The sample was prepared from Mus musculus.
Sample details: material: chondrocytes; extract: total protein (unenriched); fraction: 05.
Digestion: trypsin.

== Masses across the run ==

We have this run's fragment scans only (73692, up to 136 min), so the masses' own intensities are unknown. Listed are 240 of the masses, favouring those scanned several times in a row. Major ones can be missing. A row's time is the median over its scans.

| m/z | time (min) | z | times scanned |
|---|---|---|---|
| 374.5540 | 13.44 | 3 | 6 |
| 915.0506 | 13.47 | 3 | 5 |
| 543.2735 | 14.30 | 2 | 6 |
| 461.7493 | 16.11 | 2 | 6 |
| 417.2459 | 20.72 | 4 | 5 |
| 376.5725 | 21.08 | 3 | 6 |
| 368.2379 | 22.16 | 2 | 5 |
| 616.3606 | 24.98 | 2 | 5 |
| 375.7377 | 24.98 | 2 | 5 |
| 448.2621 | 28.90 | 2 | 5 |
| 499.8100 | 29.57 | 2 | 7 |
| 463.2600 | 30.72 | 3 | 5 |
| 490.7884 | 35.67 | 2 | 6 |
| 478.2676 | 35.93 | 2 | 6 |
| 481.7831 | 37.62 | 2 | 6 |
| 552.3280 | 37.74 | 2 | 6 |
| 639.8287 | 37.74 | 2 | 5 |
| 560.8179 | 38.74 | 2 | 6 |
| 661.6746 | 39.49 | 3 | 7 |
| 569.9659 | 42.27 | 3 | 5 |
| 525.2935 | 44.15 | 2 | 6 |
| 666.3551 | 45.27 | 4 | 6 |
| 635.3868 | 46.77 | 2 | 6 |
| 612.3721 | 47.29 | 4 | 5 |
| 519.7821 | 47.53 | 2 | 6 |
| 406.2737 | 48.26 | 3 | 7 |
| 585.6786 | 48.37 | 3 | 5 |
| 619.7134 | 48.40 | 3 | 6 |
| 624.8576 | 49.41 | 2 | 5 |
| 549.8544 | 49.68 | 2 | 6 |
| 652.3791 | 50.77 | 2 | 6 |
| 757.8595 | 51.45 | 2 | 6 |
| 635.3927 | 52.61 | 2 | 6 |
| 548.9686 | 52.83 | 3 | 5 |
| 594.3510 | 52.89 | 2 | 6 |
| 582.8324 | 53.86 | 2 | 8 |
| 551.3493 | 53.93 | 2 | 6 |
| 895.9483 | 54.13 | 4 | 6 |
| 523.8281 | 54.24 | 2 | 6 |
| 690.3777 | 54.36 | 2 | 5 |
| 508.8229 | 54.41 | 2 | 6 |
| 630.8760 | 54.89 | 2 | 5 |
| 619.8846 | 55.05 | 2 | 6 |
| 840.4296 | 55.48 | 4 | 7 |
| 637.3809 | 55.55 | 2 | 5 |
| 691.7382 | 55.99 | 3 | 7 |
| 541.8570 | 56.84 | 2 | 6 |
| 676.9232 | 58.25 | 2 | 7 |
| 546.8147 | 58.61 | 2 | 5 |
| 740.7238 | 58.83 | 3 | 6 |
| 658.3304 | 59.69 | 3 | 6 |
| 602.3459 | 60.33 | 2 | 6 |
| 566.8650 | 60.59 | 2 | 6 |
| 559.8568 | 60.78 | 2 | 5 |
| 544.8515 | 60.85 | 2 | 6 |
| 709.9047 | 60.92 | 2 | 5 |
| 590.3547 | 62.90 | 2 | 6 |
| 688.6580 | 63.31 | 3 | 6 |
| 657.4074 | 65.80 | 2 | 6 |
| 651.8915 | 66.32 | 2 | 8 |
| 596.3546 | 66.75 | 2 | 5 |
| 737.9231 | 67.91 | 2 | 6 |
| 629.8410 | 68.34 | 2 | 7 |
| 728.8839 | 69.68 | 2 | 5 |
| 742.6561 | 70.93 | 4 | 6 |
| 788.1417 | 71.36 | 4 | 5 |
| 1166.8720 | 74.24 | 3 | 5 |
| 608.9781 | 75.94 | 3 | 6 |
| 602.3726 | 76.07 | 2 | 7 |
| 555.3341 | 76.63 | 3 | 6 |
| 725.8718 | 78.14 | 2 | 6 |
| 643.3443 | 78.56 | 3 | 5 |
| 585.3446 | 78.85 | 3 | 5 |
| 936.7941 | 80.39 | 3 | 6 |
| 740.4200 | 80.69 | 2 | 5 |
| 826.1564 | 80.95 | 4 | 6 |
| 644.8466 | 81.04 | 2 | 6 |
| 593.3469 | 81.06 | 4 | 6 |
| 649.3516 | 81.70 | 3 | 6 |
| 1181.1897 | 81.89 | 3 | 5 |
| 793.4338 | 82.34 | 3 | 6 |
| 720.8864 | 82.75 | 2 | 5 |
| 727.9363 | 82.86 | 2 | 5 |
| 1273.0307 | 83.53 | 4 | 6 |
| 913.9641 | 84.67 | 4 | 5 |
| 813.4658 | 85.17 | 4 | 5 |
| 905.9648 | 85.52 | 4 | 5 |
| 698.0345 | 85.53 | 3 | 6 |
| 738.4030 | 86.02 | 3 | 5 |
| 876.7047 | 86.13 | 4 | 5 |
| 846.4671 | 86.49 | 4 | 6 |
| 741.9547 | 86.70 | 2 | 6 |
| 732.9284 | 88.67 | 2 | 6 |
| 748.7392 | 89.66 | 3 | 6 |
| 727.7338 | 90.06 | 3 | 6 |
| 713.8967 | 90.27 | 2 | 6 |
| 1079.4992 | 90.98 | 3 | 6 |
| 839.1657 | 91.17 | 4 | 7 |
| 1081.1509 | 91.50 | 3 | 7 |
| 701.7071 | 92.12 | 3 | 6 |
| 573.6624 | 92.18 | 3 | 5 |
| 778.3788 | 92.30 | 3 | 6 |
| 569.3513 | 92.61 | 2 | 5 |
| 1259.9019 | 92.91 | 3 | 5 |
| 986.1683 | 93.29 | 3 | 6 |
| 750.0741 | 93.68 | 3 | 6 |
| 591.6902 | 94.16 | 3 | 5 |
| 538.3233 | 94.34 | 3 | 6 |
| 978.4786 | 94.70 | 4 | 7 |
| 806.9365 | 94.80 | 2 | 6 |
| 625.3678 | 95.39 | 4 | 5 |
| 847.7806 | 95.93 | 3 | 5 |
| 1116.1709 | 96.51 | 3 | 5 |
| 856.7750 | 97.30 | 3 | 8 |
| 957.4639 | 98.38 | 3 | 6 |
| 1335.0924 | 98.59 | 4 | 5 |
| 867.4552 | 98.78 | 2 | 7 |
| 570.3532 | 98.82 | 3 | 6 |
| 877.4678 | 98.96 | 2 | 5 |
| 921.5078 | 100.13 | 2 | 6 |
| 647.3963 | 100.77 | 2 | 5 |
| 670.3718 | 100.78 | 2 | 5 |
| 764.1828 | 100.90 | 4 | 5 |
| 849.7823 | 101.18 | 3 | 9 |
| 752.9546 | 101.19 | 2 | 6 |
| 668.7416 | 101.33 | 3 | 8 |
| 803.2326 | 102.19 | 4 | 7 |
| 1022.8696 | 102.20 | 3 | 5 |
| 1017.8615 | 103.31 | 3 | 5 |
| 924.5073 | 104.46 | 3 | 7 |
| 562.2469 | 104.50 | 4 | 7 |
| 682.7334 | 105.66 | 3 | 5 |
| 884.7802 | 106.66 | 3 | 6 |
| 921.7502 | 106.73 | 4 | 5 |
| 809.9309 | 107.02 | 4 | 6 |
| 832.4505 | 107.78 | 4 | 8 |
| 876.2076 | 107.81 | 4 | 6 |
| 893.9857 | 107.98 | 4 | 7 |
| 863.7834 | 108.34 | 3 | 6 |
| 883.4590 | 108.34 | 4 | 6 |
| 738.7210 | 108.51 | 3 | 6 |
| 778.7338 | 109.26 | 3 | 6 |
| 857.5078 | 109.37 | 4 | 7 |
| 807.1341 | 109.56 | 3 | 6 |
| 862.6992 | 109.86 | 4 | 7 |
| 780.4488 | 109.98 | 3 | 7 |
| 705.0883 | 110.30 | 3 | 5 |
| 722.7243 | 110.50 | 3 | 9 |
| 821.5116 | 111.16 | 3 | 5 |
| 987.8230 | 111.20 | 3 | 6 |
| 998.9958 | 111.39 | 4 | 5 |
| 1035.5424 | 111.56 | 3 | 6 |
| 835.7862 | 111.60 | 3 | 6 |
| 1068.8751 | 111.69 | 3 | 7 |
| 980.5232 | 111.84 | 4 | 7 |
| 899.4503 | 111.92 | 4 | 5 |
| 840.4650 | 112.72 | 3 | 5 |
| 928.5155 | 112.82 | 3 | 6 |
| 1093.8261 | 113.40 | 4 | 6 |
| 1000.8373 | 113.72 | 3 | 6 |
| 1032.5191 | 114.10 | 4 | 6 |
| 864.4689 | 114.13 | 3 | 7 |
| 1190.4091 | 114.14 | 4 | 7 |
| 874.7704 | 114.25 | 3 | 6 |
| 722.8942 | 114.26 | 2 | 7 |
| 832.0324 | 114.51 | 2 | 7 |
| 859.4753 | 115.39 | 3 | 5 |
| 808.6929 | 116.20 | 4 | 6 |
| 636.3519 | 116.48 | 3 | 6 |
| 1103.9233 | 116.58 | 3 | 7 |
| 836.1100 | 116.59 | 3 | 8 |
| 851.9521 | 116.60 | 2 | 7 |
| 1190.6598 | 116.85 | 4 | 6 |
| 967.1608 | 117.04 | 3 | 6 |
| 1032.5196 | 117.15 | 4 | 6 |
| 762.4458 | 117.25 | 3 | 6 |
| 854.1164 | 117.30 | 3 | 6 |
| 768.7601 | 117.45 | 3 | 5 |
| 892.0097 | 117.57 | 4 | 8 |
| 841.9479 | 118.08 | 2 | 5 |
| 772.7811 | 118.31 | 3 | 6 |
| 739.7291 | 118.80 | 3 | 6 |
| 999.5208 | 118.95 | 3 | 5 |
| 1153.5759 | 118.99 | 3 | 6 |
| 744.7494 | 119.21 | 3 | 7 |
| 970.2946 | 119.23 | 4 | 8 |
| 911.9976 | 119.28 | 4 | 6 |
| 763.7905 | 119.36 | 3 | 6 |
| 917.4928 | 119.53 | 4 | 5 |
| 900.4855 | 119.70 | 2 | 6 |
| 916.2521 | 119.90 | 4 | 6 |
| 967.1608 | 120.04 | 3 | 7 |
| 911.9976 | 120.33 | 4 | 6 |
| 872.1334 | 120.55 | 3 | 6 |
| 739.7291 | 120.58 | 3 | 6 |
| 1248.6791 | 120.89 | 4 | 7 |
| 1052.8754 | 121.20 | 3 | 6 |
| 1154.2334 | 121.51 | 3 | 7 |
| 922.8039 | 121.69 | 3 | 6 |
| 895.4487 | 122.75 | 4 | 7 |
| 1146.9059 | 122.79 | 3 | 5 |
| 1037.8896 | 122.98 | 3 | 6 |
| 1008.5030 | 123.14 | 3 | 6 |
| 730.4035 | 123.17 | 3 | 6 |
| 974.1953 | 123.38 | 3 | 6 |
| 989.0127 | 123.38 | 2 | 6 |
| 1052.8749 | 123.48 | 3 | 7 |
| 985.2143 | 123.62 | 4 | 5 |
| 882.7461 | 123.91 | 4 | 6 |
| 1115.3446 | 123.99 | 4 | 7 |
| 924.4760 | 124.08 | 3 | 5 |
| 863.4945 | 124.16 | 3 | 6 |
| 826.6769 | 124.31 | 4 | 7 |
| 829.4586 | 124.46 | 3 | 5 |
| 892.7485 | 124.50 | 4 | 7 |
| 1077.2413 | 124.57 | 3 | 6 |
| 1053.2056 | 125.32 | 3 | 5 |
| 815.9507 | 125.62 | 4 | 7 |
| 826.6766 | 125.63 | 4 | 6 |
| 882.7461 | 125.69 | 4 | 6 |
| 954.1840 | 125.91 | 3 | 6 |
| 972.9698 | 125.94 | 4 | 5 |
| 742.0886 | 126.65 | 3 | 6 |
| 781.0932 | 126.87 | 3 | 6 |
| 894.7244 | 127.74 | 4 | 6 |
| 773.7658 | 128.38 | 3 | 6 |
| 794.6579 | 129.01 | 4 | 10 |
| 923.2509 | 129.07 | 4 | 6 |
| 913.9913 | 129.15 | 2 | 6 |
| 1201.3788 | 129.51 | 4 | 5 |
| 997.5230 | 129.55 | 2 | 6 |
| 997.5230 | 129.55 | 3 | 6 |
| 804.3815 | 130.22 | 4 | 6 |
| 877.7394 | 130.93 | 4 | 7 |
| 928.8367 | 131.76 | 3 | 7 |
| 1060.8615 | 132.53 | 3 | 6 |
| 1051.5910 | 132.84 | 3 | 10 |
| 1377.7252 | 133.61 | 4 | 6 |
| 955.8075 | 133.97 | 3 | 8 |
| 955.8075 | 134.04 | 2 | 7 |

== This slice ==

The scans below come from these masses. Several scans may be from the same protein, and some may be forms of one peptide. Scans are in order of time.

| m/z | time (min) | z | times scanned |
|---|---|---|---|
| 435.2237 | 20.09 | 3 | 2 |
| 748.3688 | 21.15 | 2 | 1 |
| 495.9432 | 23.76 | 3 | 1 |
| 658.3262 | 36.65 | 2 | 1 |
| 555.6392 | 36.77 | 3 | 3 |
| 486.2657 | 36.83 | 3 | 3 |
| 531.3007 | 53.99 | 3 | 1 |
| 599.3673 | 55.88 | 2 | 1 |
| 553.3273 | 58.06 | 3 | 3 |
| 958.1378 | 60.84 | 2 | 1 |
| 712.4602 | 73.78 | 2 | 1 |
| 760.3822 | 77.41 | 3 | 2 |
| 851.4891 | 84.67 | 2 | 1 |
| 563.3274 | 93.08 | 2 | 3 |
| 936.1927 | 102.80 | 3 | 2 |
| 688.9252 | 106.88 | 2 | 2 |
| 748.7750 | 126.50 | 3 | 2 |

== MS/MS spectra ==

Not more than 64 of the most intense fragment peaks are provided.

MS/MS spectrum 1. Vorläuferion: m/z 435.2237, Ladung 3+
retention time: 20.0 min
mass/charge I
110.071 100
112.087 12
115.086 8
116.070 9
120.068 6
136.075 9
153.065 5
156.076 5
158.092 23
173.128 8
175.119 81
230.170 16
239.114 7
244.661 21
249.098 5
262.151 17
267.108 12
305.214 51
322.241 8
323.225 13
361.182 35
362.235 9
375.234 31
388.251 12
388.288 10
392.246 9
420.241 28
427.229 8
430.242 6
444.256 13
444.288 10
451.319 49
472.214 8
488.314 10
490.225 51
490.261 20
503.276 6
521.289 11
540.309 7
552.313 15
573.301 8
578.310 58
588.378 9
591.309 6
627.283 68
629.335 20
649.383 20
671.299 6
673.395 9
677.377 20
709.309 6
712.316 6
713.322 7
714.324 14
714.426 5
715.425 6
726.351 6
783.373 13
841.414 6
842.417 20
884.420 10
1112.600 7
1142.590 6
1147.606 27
Possible identities:
1. (+304.21)-DTGVHEGER (0.99)
Source protein: Ankyrin repeat and IBR domain-containing protein 1 (Ankib1, Q6ZPS6)
Marked peaks: {"imm(H)": 110.07, "imm(R-NH3)": 112.09, "y1-NH3": 158.09, "y1": 175.12, "int HE-CO": 239.11, "int HE-H2O": 249.10, "int HE": 267.11, "cleaved tag": 305.21, "y3": 361.18, "a1": 392.25, "b1": 420.24, "y4-H2O": 472.21, "y4": 490.23, "b2-H2O": 503.28, "b2": 521.29, "b3": 578.31, "y5": 627.28, "a4": 649.38, "b4": 677.38, "y6": 726.35, "y7": 783.37, "y8": 884.42}
Probably mixed in: (+304.21)-RPDGQPATR, 3+, precursor 434.58. Ions: y4 444.26, y6 629.34, b3 673.40, y8 841.41

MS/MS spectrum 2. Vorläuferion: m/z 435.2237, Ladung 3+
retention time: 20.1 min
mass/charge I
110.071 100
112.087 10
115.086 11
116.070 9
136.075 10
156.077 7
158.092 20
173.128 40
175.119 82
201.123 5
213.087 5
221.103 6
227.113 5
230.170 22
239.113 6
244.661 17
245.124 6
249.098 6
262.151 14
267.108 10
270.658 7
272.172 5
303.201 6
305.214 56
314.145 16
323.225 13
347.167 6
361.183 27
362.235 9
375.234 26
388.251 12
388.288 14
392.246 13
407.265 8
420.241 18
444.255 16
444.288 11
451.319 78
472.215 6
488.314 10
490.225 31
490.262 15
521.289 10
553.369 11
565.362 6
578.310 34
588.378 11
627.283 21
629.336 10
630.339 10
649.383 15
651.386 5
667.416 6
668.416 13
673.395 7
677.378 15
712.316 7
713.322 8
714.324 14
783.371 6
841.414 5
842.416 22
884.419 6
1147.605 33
The same precursor as scan 1 and at about the same time. Shared peaks include scan 1's b3, b4, y1, y3, y4, y5, y7 and y8.
Possible identities:
1. (+304.21)-DTGVHEGER (0.99)
Source protein: Ankyrin repeat and IBR domain-containing protein 1 (Ankib1, Q6ZPS6)
Marked peaks: {"imm(H)": 110.07, "imm(R-NH3)": 112.09, "y1-NH3": 158.09, "y1": 175.12, "cleaved tag": 305.21, "y5(2+)": 314.15, "y3": 361.18, "a1": 392.25, "b1": 420.24, "y4-H2O": 472.22, "y4": 490.23, "b2": 521.29, "b3": 578.31, "y5": 627.28, "a4": 649.38, "b4": 677.38, "y7": 783.37, "y8": 884.42}
Probably mixed in: (+304.21)-RPDGQPATR, 3+, precursor 434.58. Ions: y4 444.26, y6 629.34, b3 673.40, y8 841.41

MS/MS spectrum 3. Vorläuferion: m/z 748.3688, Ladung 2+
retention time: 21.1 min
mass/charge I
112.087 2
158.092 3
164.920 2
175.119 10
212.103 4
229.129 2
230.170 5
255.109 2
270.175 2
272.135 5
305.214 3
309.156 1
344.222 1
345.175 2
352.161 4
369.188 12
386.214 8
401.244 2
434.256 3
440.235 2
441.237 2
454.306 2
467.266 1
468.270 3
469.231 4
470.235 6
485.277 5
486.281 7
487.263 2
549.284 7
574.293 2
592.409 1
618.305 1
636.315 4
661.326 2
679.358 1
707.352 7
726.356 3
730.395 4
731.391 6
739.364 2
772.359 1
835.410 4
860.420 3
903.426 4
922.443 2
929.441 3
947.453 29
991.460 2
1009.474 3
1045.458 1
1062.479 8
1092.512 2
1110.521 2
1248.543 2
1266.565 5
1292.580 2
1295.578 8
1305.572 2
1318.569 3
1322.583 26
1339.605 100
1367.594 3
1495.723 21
Possible identities:
1. (+304.21)-EDSAQSSTPNR (0.99)
Source protein: Calmodulin-regulated spectrin-associated protein 2 (Camsap2, Q8C1B1)
Marked peaks: {"imm(R-NH3)": 112.09, "y1-NH3": 158.09, "y1": 175.12, "y2-NH3": 272.14, "cleaved tag": 305.21, "y3-NH3": 369.19, "y3": 386.21, "b1": 434.26, "y4-NH3": 470.24, "y4": 487.26, "b2": 549.28, "y5": 574.29, "b3-H2O": 618.31, "b3": 636.32, "y6": 661.33, "a4": 679.36, "b4": 707.35, "precursor-H2O(2+)": 739.36, "y7-NH3": 772.36, "b5": 835.41, "y8": 860.42, "b6": 922.44, "y9-H2O": 929.44, "y9": 947.45, "b7-H2O": 991.46, "b7": 1009.47, "y10-NH3": 1045.46, "y10": 1062.48, "b8-H2O": 1092.51, "b8": 1110.52, "precursor": 1495.72}

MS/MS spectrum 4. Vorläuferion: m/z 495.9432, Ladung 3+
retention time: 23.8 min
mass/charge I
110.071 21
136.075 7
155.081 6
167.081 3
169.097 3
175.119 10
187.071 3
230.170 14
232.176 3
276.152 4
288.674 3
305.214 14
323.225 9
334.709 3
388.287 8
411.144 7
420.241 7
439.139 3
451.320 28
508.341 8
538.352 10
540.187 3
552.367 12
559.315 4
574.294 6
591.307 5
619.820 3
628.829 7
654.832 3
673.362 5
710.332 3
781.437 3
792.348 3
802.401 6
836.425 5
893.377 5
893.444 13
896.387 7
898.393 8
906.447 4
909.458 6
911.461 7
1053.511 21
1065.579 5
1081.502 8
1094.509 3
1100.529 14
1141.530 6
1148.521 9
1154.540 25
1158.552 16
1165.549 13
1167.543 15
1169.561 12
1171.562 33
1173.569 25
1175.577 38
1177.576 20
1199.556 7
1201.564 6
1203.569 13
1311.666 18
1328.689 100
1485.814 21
Possible identities:
1. (+304.21)-DREGGESK(+304.21) (0.90)
Source protein: Neurobeachin like 1 (Nbeal1, E9PYP2)
Marked peaks: {"b2(2+)": 288.67, "cleaved tag": 305.21, "b1": 420.24, "y1": 451.32, "y2": 538.35, "b2-NH3": 559.32, "y5": 781.44, "b5-NH3": 802.40, "precursor": 1485.81}

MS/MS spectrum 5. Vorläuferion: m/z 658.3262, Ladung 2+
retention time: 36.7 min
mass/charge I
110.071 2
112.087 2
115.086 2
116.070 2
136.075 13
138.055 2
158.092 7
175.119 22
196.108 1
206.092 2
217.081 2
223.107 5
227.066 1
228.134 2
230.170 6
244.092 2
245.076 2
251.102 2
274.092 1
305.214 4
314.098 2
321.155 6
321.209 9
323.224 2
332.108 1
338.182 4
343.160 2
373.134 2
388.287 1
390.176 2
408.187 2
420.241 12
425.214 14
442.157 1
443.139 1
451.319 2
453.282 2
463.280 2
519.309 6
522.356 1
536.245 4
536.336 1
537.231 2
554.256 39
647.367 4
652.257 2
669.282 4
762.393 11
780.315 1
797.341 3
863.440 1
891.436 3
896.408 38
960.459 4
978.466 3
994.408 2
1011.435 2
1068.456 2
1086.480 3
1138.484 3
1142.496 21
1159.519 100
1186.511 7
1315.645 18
Possible identities:
1. (+304.21)-DVQDESYR (0.99)
Source protein: Pseudouridylate synthase 1 homolog (Pus1, Q9WU56)
Marked peaks: {"imm(R-NH3)": 112.09, "imm(Y)": 136.08, "y1-NH3": 158.09, "y1": 175.12, "int ES": 217.08, "int SY-CO": 223.11, "int DE-H2O": 227.07, "int VQ": 228.13, "int QD": 244.09, "int DE": 245.08, "int SY": 251.10, "cleaved tag": 305.21, "int DES-H2O": 314.10, "y2-NH3": 321.16, "int DES": 332.11, "y2": 338.18, "int VQD": 343.16, "int QDE": 373.13, "y3-NH3": 408.19, "b1": 420.24, "y3": 425.21, "b2": 519.31, "y4-H2O": 536.25, "y4-NH3": 537.23, "y4": 554.26, "b3": 647.37, "y5-NH3": 652.26, "y5": 669.28, "b4": 762.39, "y6-NH3": 780.32, "y6": 797.34, "a5": 863.44, "b5": 891.44, "y7": 896.41, "b6-H2O": 960.46, "b6": 978.47, "precursor": 1315.65}

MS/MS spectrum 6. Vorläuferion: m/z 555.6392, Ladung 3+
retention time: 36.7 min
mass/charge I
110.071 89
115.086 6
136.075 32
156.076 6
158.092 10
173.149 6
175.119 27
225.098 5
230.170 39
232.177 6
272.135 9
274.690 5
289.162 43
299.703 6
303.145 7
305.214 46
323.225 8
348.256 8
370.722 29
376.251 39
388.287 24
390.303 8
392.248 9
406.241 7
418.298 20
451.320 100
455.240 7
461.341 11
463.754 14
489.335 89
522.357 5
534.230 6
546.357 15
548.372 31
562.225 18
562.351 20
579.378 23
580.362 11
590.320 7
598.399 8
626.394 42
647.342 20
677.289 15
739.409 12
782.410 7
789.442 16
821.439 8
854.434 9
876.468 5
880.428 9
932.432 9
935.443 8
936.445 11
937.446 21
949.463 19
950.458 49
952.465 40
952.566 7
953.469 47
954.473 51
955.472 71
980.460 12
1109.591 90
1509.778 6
Possible identities:
1. (+304.21)-ALHNADC(+57.02)QK(+304.21) (0.99)
Source protein: Pleiotrophin (Ptn, P63089)
Marked peaks: {"imm(H)": 110.07, "cleaved tag": 305.21, "a1": 348.26, "b4(2+)": 370.72, "b1": 376.25, "b5(2+)": 406.24, "y1": 451.32, "b6-NH3(2+)": 455.24, "a2": 461.34, "b6(2+)": 463.75, "b2": 489.34, "y2-NH3": 562.35, "y2": 579.38, "a3": 598.40, "b3": 626.39, "y3": 739.41, "y4": 854.43}

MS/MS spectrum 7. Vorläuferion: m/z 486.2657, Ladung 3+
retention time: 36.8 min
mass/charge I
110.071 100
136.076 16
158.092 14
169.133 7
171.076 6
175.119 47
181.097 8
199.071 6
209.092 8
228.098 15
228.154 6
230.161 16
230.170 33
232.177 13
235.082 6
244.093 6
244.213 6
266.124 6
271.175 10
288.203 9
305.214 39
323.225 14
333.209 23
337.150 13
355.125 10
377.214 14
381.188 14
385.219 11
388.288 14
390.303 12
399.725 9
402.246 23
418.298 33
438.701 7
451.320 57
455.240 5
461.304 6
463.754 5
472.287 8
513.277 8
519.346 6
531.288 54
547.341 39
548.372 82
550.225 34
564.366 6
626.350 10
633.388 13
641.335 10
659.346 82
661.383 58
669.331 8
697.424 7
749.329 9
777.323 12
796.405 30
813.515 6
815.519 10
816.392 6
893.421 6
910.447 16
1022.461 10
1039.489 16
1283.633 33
Possible identities:
1. (+304.21)-LENHQENLR (0.99)
Source protein: Cell growth-regulating nucleolar protein (Lyar, Q08288)
Marked peaks: {"imm(H)": 110.07, "y1-NH3": 158.09, "y1": 175.12, "int EN": 244.09, "int HQ": 266.12, "y2-NH3": 271.18, "y2": 288.20, "cleaved tag": 305.21, "y3-NH3": 385.22, "a1": 390.30, "b4(2+)": 399.73, "y3": 402.25, "b1": 418.30, "b5-NH3(2+)": 455.24, "b5(2+)": 463.75, "y4-H2O": 513.28, "a2": 519.35, "y4": 531.29, "b2": 547.34, "a3": 633.39, "y5-H2O": 641.34, "y5": 659.35, "b3": 661.38, "y6": 796.41, "y7-NH3": 893.42, "y7": 910.45, "y8-NH3": 1022.46, "y8": 1039.49}

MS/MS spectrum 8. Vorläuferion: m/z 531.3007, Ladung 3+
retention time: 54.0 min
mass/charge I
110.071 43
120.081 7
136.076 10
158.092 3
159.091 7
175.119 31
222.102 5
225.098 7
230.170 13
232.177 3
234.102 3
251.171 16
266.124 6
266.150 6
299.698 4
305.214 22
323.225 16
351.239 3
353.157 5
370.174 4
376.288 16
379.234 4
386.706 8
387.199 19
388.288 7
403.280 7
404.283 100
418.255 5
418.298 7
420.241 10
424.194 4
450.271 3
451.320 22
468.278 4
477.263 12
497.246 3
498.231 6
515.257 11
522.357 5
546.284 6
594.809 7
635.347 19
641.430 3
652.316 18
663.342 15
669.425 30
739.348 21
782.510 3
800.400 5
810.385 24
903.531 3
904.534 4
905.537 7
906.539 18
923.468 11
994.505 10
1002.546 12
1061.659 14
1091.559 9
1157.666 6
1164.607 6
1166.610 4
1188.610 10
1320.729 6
Possible identities:
1. (+304.21)-VPPALASHQPDR (0.99)
Source protein: Pseudouridylate synthase 1 homolog (Pus1, Q9WU56)
Marked peaks: {"imm(H)": 110.07, "y1-NH3": 158.09, "y1": 175.12, "int SH": 225.10, "int HQ": 266.12, "int PPA": 266.15, "cleaved tag": 305.21, "int SHQ": 353.16, "y6(2+)": 370.17, "a1": 376.29, "int PPAL": 379.23, "y3": 387.20, "b1": 404.28, "int ASHQ": 424.19, "int PPALA": 450.27, "y4-H2O": 497.25, "y4-NH3": 498.23, "y4": 515.26, "y10(2+)": 546.28, "y11(2+)": 594.81, "a4": 641.43, "y5": 652.32, "b4": 669.43, "y6": 739.35, "b5": 782.51, "y7": 810.39, "y8": 923.47, "y9": 994.51, "y10": 1091.56, "y11": 1188.61}

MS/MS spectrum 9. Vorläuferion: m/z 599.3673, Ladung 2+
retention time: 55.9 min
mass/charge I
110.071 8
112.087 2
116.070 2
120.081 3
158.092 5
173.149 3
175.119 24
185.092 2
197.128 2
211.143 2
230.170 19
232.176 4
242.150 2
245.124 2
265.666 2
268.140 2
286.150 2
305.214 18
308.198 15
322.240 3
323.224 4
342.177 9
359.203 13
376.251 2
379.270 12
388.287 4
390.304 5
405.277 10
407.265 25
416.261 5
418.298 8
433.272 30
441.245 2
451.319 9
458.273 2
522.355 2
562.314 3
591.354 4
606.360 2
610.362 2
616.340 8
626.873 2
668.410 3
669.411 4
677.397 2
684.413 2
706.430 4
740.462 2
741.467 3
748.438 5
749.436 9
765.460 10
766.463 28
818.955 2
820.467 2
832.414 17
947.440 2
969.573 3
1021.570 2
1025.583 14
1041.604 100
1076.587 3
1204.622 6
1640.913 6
Possible identities:
1. (+304.21)-QPPLVPSR (0.99)
Source protein: Disabled homolog 2 (Dab2, P98078)
Marked peaks: {"imm(R-NH3)": 112.09, "y1-NH3": 158.09, "y1": 175.12, "y2-NH3": 245.12, "cleaved tag": 305.21, "int PPL": 308.20, "y3-NH3": 342.18, "y3": 359.20, "a1": 405.28, "int PPLV": 407.27, "b1": 433.27, "y4-NH3": 441.25, "y4": 458.27, "y6": 668.41, "b4": 740.46, "y7-NH3": 748.44, "y7": 765.46}

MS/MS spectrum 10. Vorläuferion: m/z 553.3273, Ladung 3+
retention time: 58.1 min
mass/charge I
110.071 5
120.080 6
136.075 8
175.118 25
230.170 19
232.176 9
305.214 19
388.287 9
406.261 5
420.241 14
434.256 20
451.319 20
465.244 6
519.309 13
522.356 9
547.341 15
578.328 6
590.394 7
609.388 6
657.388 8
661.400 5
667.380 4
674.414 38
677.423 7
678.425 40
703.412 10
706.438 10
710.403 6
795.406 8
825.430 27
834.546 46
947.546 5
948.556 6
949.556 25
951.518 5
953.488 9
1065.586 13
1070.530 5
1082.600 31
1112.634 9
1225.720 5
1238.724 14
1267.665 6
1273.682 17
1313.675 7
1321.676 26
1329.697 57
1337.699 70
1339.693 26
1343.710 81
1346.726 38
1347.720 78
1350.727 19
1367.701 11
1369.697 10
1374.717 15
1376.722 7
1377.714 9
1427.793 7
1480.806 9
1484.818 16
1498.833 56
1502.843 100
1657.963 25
Possible identities:
1. (+304.21)-DVFERPSAK(+304.21) via the M+1 peak (0.75)
Marked peaks: {"imm(F)": 120.08, "cleaved tag": 305.21, "b1": 420.24, "y1": 451.32, "b2": 519.31, "y2": 522.36, "y3": 609.39, "y4": 706.44, "b5": 951.52}

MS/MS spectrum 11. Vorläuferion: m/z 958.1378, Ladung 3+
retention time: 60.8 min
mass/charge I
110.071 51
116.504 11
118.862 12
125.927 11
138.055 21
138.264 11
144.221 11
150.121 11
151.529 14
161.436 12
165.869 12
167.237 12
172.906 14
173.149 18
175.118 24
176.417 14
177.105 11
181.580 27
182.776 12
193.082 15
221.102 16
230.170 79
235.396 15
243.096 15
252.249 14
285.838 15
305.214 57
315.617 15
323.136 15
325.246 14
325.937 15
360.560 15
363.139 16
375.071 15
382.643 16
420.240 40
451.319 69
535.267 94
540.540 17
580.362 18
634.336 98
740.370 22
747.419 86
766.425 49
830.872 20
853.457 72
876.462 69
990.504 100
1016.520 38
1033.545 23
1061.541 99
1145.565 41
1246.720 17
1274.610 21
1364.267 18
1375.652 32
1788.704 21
Possible identities:
1. (+304.21)-DDVIENAPTTHTEEYSGEEK(+304.21) (0.99)
Source protein: a variant or close relative of Protein arginine N-methyltransferase 5 (Prmt5, Q8CIG8)
Marked peaks: {"imm(H)": 110.07, "cleaved tag": 305.21, "b1": 420.24, "y1": 451.32, "b2": 535.27, "y2": 580.36, "b3": 634.34, "b11-H2O(2+)": 740.37, "b4": 747.42, "y4": 766.43, "y5": 853.46, "b5": 876.46, "b6": 990.50, "y6": 1016.52, "a7": 1033.55, "b7": 1061.54, "y7": 1145.57, "y8": 1274.61, "y9": 1375.65}

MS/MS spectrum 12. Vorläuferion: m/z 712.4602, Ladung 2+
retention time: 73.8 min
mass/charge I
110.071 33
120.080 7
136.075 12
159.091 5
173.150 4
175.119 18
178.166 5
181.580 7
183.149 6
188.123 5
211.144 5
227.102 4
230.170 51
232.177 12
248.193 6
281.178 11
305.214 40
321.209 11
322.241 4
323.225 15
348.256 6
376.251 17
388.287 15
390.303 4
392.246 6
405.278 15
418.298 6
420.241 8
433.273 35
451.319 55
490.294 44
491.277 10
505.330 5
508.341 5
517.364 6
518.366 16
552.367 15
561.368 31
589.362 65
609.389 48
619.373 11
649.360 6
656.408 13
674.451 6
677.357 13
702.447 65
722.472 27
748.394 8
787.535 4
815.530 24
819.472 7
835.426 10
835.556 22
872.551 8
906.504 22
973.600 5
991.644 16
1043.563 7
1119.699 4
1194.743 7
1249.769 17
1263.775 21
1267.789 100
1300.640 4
Possible identities:
1. (+304.21)-QGVLLGTK(+304.21) (0.99)
Source protein: Disabled homolog 2 (Dab2, P98078)
Marked peaks: {"cleaved tag": 305.21, "a1": 405.28, "b1": 433.27, "y1": 451.32, "b2": 490.29, "y2": 552.37, "a3": 561.37, "b3": 589.36, "y3": 609.39, "a4": 674.45, "b4": 702.45, "y4": 722.47, "a5": 787.54, "b5": 815.53, "y5": 835.56, "b6": 872.55, "b7": 973.60, "y7": 991.64}

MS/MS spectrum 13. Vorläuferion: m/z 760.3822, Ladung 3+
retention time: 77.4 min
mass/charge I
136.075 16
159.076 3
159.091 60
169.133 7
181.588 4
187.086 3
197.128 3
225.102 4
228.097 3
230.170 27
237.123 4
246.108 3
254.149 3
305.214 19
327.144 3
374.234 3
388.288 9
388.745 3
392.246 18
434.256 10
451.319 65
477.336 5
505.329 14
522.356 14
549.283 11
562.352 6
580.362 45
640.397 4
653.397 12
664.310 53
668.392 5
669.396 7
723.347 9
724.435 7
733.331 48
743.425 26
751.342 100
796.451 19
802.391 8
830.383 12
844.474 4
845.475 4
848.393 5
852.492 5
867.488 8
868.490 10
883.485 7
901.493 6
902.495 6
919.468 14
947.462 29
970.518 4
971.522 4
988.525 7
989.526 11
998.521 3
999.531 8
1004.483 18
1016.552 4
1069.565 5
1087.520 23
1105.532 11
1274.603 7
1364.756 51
Possible identities:
1. (+304.21)-EDDSPVGTWSGTYEK(+304.21) (0.99)
Source protein: Placenta-expressed transcript 1 protein (Plet1, Q8VEN2)
Marked peaks: {"imm(Y)": 136.08, "int GT": 159.08, "imm(W)": 159.09, "int PV-CO": 169.13, "int PV": 197.13, "int SGT-H2O": 228.10, "int SGT": 246.11, "int PVG": 254.15, "cleaved tag": 305.21, "b1": 434.26, "y1": 451.32, "b2": 549.28, "y2-H2O": 562.35, "y2": 580.36, "b3": 664.31, "a4": 723.35, "b4-H2O": 733.33, "y3": 743.43, "b4": 751.34, "b5-H2O": 830.38, "y4": 844.47, "y4 13C": 845.48, "b5": 848.39, "y5-H2O": 883.49, "y5": 901.49, "y5 13C": 902.50, "a6": 919.47, "b6": 947.46, "y6-H2O": 970.52, "y6-H2O 13C": 971.52, "y6": 988.53, "b7": 1004.48, "b8-H2O": 1087.52, "b8": 1105.53}

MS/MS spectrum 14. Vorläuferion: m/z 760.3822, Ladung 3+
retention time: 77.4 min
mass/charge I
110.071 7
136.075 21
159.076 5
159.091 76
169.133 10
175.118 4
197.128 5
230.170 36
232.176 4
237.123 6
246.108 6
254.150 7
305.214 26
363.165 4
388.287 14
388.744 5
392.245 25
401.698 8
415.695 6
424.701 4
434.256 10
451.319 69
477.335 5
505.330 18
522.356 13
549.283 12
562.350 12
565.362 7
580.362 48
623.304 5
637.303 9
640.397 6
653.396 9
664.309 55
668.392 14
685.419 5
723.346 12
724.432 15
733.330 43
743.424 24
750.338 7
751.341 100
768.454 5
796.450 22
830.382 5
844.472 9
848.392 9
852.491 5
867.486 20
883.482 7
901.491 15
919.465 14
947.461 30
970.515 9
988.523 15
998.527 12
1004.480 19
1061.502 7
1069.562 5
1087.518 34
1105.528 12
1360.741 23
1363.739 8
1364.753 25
Same precursor as scan 13 and at about the same time. Shared peaks include scan 13's b7, b8, y1, y2, y3, y4, y5 and y6.
Possible identities:
1. (+304.21)-EDDSPVGTWSGTYEK(+304.21) (0.99)
Source protein: Placenta-expressed transcript 1 protein (Plet1, Q8VEN2)
Marked peaks: {"imm(Y)": 136.08, "int GT": 159.08, "imm(W)": 159.09, "int PV-CO": 169.13, "int PV": 197.13, "int SGT": 246.11, "int PVG": 254.15, "cleaved tag": 305.21, "b1": 434.26, "y1": 451.32, "b2": 549.28, "y2-H2O": 562.35, "y2": 580.36, "b3": 664.31, "a4": 723.35, "b4-H2O": 733.33, "y3": 743.42, "b4": 751.34, "b5-H2O": 830.38, "y4": 844.47, "b5": 848.39, "y5-H2O": 883.48, "y5": 901.49, "a6": 919.47, "b6": 947.46, "y6-H2O": 970.52, "y6": 988.52, "b7": 1004.48, "b8-H2O": 1087.52, "b8": 1105.53}

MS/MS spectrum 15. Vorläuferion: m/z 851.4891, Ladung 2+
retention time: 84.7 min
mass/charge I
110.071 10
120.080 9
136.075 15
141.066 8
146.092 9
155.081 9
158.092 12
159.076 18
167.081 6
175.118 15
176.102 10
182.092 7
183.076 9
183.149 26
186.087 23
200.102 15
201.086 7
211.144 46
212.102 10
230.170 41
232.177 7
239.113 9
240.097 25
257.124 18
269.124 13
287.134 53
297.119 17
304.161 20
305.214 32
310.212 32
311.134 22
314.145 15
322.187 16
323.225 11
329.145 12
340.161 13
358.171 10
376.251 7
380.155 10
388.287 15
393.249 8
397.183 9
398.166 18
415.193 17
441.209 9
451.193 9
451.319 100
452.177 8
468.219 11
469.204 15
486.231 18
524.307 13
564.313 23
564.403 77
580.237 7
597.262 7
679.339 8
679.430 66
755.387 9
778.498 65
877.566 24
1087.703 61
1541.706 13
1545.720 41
Possible identities:
1. TGQQAEPLVVDLK(+304.21) (0.99)
Source protein: Disabled homolog 2 (Dab2, P98078)
Marked peaks: {"b2-H2O": 141.07, "int GQ-CO": 158.09, "b2": 159.08, "int AE-H2O": 183.08, "int PL-CO": 183.15, "int GQ": 186.09, "int QA": 200.10, "int AE": 201.09, "int PL": 211.14, "int QQ": 257.12, "b3-H2O": 269.12, "b3": 287.13, "cleaved tag": 305.21, "int PLV": 310.21, "int QAE-H2O": 311.13, "int GQQ": 314.15, "int QAE": 329.15, "b4-H2O": 397.18, "b4-NH3": 398.17, "b4": 415.19, "y1": 451.32, "b5-H2O": 468.22, "b5-NH3": 469.20, "b5": 486.23, "int PLVVD": 524.31, "y2": 564.40, "b6-H2O": 597.26, "y3": 679.43, "y4": 778.50, "y5": 877.57, "y7": 1087.70}

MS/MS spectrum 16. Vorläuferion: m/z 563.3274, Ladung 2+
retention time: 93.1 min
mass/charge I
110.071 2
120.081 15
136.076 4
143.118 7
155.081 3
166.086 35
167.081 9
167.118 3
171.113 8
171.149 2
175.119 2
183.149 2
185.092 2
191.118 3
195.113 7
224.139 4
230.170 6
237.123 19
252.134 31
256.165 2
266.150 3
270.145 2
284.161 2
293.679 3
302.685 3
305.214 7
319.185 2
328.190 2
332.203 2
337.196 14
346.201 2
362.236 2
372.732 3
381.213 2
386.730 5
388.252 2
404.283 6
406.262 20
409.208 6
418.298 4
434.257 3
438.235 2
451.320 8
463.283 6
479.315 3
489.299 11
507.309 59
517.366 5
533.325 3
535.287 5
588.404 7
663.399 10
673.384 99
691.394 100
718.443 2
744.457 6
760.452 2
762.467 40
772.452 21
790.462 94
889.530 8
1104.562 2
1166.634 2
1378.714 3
Possible identities: no reliable match

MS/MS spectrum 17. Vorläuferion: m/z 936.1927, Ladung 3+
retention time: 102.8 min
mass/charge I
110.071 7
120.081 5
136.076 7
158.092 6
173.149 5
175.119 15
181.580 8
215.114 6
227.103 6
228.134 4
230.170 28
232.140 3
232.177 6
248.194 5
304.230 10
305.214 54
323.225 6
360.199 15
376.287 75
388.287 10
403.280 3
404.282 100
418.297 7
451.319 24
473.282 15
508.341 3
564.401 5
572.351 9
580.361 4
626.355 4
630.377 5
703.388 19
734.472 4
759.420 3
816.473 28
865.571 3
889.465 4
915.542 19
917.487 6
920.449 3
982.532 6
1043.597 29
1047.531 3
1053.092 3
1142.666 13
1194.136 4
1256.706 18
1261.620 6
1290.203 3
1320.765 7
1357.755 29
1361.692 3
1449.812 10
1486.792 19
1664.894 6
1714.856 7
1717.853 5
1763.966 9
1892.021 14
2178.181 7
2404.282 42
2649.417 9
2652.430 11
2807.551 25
Possible identities:
1. (+304.21)-VPEEEK(+304.21)ETNVQVLMVLGAGR (0.99)
Source protein: Protein arginine N-methyltransferase 5 (Prmt5, Q8CIG8)
Marked peaks: {"y1-NH3": 158.09, "y1": 175.12, "y2-NH3": 215.11, "int PE": 227.10, "int VQ": 228.13, "y2": 232.14, "cleaved tag": 305.21, "y4": 360.20, "a1": 376.29, "b1": 404.28, "y5": 473.28, "y6": 572.35, "b3": 630.38, "y7": 703.39, "b4": 759.42, "y8": 816.47, "y9": 915.54, "int PEEEK(+304.21)": 917.49, "y10": 1043.60, "y11": 1142.67, "y12": 1256.71, "b6": 1320.77, "y13": 1357.76, "b7": 1449.81, "y14": 1486.79, "b9": 1664.89, "b10": 1763.97, "b11": 1892.02}

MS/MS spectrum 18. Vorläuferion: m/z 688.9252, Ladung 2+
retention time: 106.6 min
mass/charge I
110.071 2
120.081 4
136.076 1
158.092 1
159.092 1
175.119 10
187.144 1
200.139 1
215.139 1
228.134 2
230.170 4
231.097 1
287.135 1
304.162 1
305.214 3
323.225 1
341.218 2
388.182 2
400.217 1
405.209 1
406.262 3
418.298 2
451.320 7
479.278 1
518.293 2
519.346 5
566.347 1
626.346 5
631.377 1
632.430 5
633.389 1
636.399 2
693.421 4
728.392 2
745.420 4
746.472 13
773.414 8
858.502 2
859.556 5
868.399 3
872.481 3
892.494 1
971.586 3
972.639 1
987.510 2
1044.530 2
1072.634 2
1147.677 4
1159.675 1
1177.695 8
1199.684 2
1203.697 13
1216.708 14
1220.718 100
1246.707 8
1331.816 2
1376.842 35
Possible identities:
1. (+304.21)-TLINILTER (0.99)
Source protein: Annexin A3 (Anxa3, O35639)
Marked peaks: {"y1-NH3": 158.09, "y1": 175.12, "y2-NH3": 287.14, "y2": 304.16, "cleaved tag": 305.21, "y3-NH3": 388.18, "y3": 405.21, "b1": 406.26, "y4": 518.29, "b2": 519.35, "y5": 631.38, "b3": 632.43, "y6-NH3": 728.39, "y6": 745.42, "b4": 746.47, "y7": 858.50, "b5": 859.56, "y8": 971.59, "b6": 972.64, "precursor": 1376.84}

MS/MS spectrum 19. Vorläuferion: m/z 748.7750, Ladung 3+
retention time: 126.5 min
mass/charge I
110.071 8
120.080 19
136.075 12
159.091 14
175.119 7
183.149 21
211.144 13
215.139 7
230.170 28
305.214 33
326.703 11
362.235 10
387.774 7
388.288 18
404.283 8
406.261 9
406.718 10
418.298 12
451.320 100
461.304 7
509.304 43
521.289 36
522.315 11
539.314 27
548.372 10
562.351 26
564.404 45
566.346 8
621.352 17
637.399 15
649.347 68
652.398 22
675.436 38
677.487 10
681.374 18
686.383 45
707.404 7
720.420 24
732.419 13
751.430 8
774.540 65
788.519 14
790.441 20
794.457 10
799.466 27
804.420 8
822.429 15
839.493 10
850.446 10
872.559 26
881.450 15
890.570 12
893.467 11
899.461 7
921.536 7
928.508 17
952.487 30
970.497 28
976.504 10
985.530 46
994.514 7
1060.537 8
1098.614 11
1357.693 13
Possible identities:
1. (+304.21)-SFFIEGISDGIPLLK(+304.21) (0.99)
Source protein: Neurobeachin like 1 (Nbeal1, E9PYP2)
Marked peaks: {"imm(F)": 120.08, "cleaved tag": 305.21, "y4(2+)": 387.77, "y1": 451.32, "b2": 539.31, "y2": 564.40, "y3": 677.49, "b3": 686.38, "y4": 774.54, "b4": 799.47, "b5": 928.51, "b6": 985.53, "b7": 1098.61, "b10": 1357.69}

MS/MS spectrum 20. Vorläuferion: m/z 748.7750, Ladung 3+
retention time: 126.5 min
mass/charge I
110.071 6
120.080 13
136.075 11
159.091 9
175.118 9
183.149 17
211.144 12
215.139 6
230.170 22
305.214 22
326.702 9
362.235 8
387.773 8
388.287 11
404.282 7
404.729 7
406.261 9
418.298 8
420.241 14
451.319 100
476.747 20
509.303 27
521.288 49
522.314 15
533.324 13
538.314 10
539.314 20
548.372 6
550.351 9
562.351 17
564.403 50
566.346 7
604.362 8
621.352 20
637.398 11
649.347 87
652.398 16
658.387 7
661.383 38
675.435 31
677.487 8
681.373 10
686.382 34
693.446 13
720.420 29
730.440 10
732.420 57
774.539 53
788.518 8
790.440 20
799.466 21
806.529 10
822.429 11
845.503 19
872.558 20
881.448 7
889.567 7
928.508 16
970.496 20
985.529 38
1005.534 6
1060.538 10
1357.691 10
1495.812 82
The same precursor as scan 19 and at about the same time. Recurring here: scan 19's b5, b6, b10, y1, y2, y3, y4 and y4(2+).
Possible identities:
1. (+304.21)-SFFIEGISDGIPLLK(+304.21) (0.99)
Source protein: Neurobeachin like 1 (Nbeal1, E9PYP2)
Marked peaks: {"imm(F)": 120.08, "cleaved tag": 305.21, "y4(2+)": 387.77, "y1": 451.32, "b2": 539.31, "y2": 564.40, "a3": 658.39, "y3": 677.49, "b3": 686.38, "y4": 774.54, "b4": 799.47, "b5": 928.51, "b6": 985.53, "b10": 1357.69}
Probably mixed in: (+304.21)-DLQAIC(+57.02)GLSC(+57.02)DELSSMVLELK(+304.21), 4+, precursor 748.14. Ions: b2 533.32, b3 661.38, y3 693.45, b4 732.42, y4 806.53, b5 845.50, b6 1005.53

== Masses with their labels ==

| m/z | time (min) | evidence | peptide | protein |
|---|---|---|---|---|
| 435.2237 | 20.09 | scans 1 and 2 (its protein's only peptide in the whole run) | (+304.21)-DTGVHEGER | Ankib1 (rests on one peptide) |
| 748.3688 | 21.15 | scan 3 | (+304.21)-EDSAQSSTPNR | Camsap2 |
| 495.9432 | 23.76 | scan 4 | (+304.21)-DREGGESK(+304.21) | Nbeal1 |
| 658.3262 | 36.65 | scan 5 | (+304.21)-DVQDESYR | Pus1 |
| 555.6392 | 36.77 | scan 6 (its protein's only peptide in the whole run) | (+304.21)-ALHNADC(+57.02)QK(+304.21) | Ptn (rests on one peptide) |
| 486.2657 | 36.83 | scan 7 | (+304.21)-LENHQENLR | Lyar |
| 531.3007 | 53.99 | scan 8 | (+304.21)-VPPALASHQPDR | Pus1 |
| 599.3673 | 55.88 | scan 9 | (+304.21)-QPPLVPSR | Dab2 |
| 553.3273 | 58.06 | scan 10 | (+304.21)-DVFERPSAK(+304.21) via the M+1 peak (uncertain) | - |
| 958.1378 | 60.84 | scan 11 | (+304.21)-DDVIENAPTTHTEEYSGEEK(+304.21) | a variant or close relative of Prmt5 |
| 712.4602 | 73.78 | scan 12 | (+304.21)-QGVLLGTK(+304.21) | Dab2 |
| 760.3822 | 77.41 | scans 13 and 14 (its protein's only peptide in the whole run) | (+304.21)-EDDSPVGTWSGTYEK(+304.21) | Plet1 (rests on one peptide) |
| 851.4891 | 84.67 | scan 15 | TGQQAEPLVVDLK(+304.21) | Dab2 |
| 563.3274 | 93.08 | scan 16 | unlabelled | - |
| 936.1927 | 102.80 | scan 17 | (+304.21)-VPEEEK(+304.21)ETNVQVLMVLGAGR | Prmt5 |
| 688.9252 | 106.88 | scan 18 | (+304.21)-TLINILTER | Anxa3 |
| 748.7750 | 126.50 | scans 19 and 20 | (+304.21)-SFFIEGISDGIPLLK(+304.21) | Nbeal1 |

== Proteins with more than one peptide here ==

- Scans 4, 19 and 20: 2 peptides of Neurobeachin like 1 (Nbeal1, E9PYP2). These scans cover residues 1723-1730 and 2307-2321 of its 2688 residues.
- Scans 5 and 8: 2 peptides of Pseudouridylate synthase 1 homolog (Pus1, Q9WU56). These scans cover residues 36-47 and 212-219 of its 423 residues.
- Scans 9, 12 and 15: 3 peptides of Disabled homolog 2 (Dab2, P98078). These scans cover residues 151-163, 660-667 and 719-726 of its 766 residues.
- Scans 11 and 17: 2 peptides of Protein arginine N-methyltransferase 5 (Prmt5, Q8CIG8) or of its close relatives.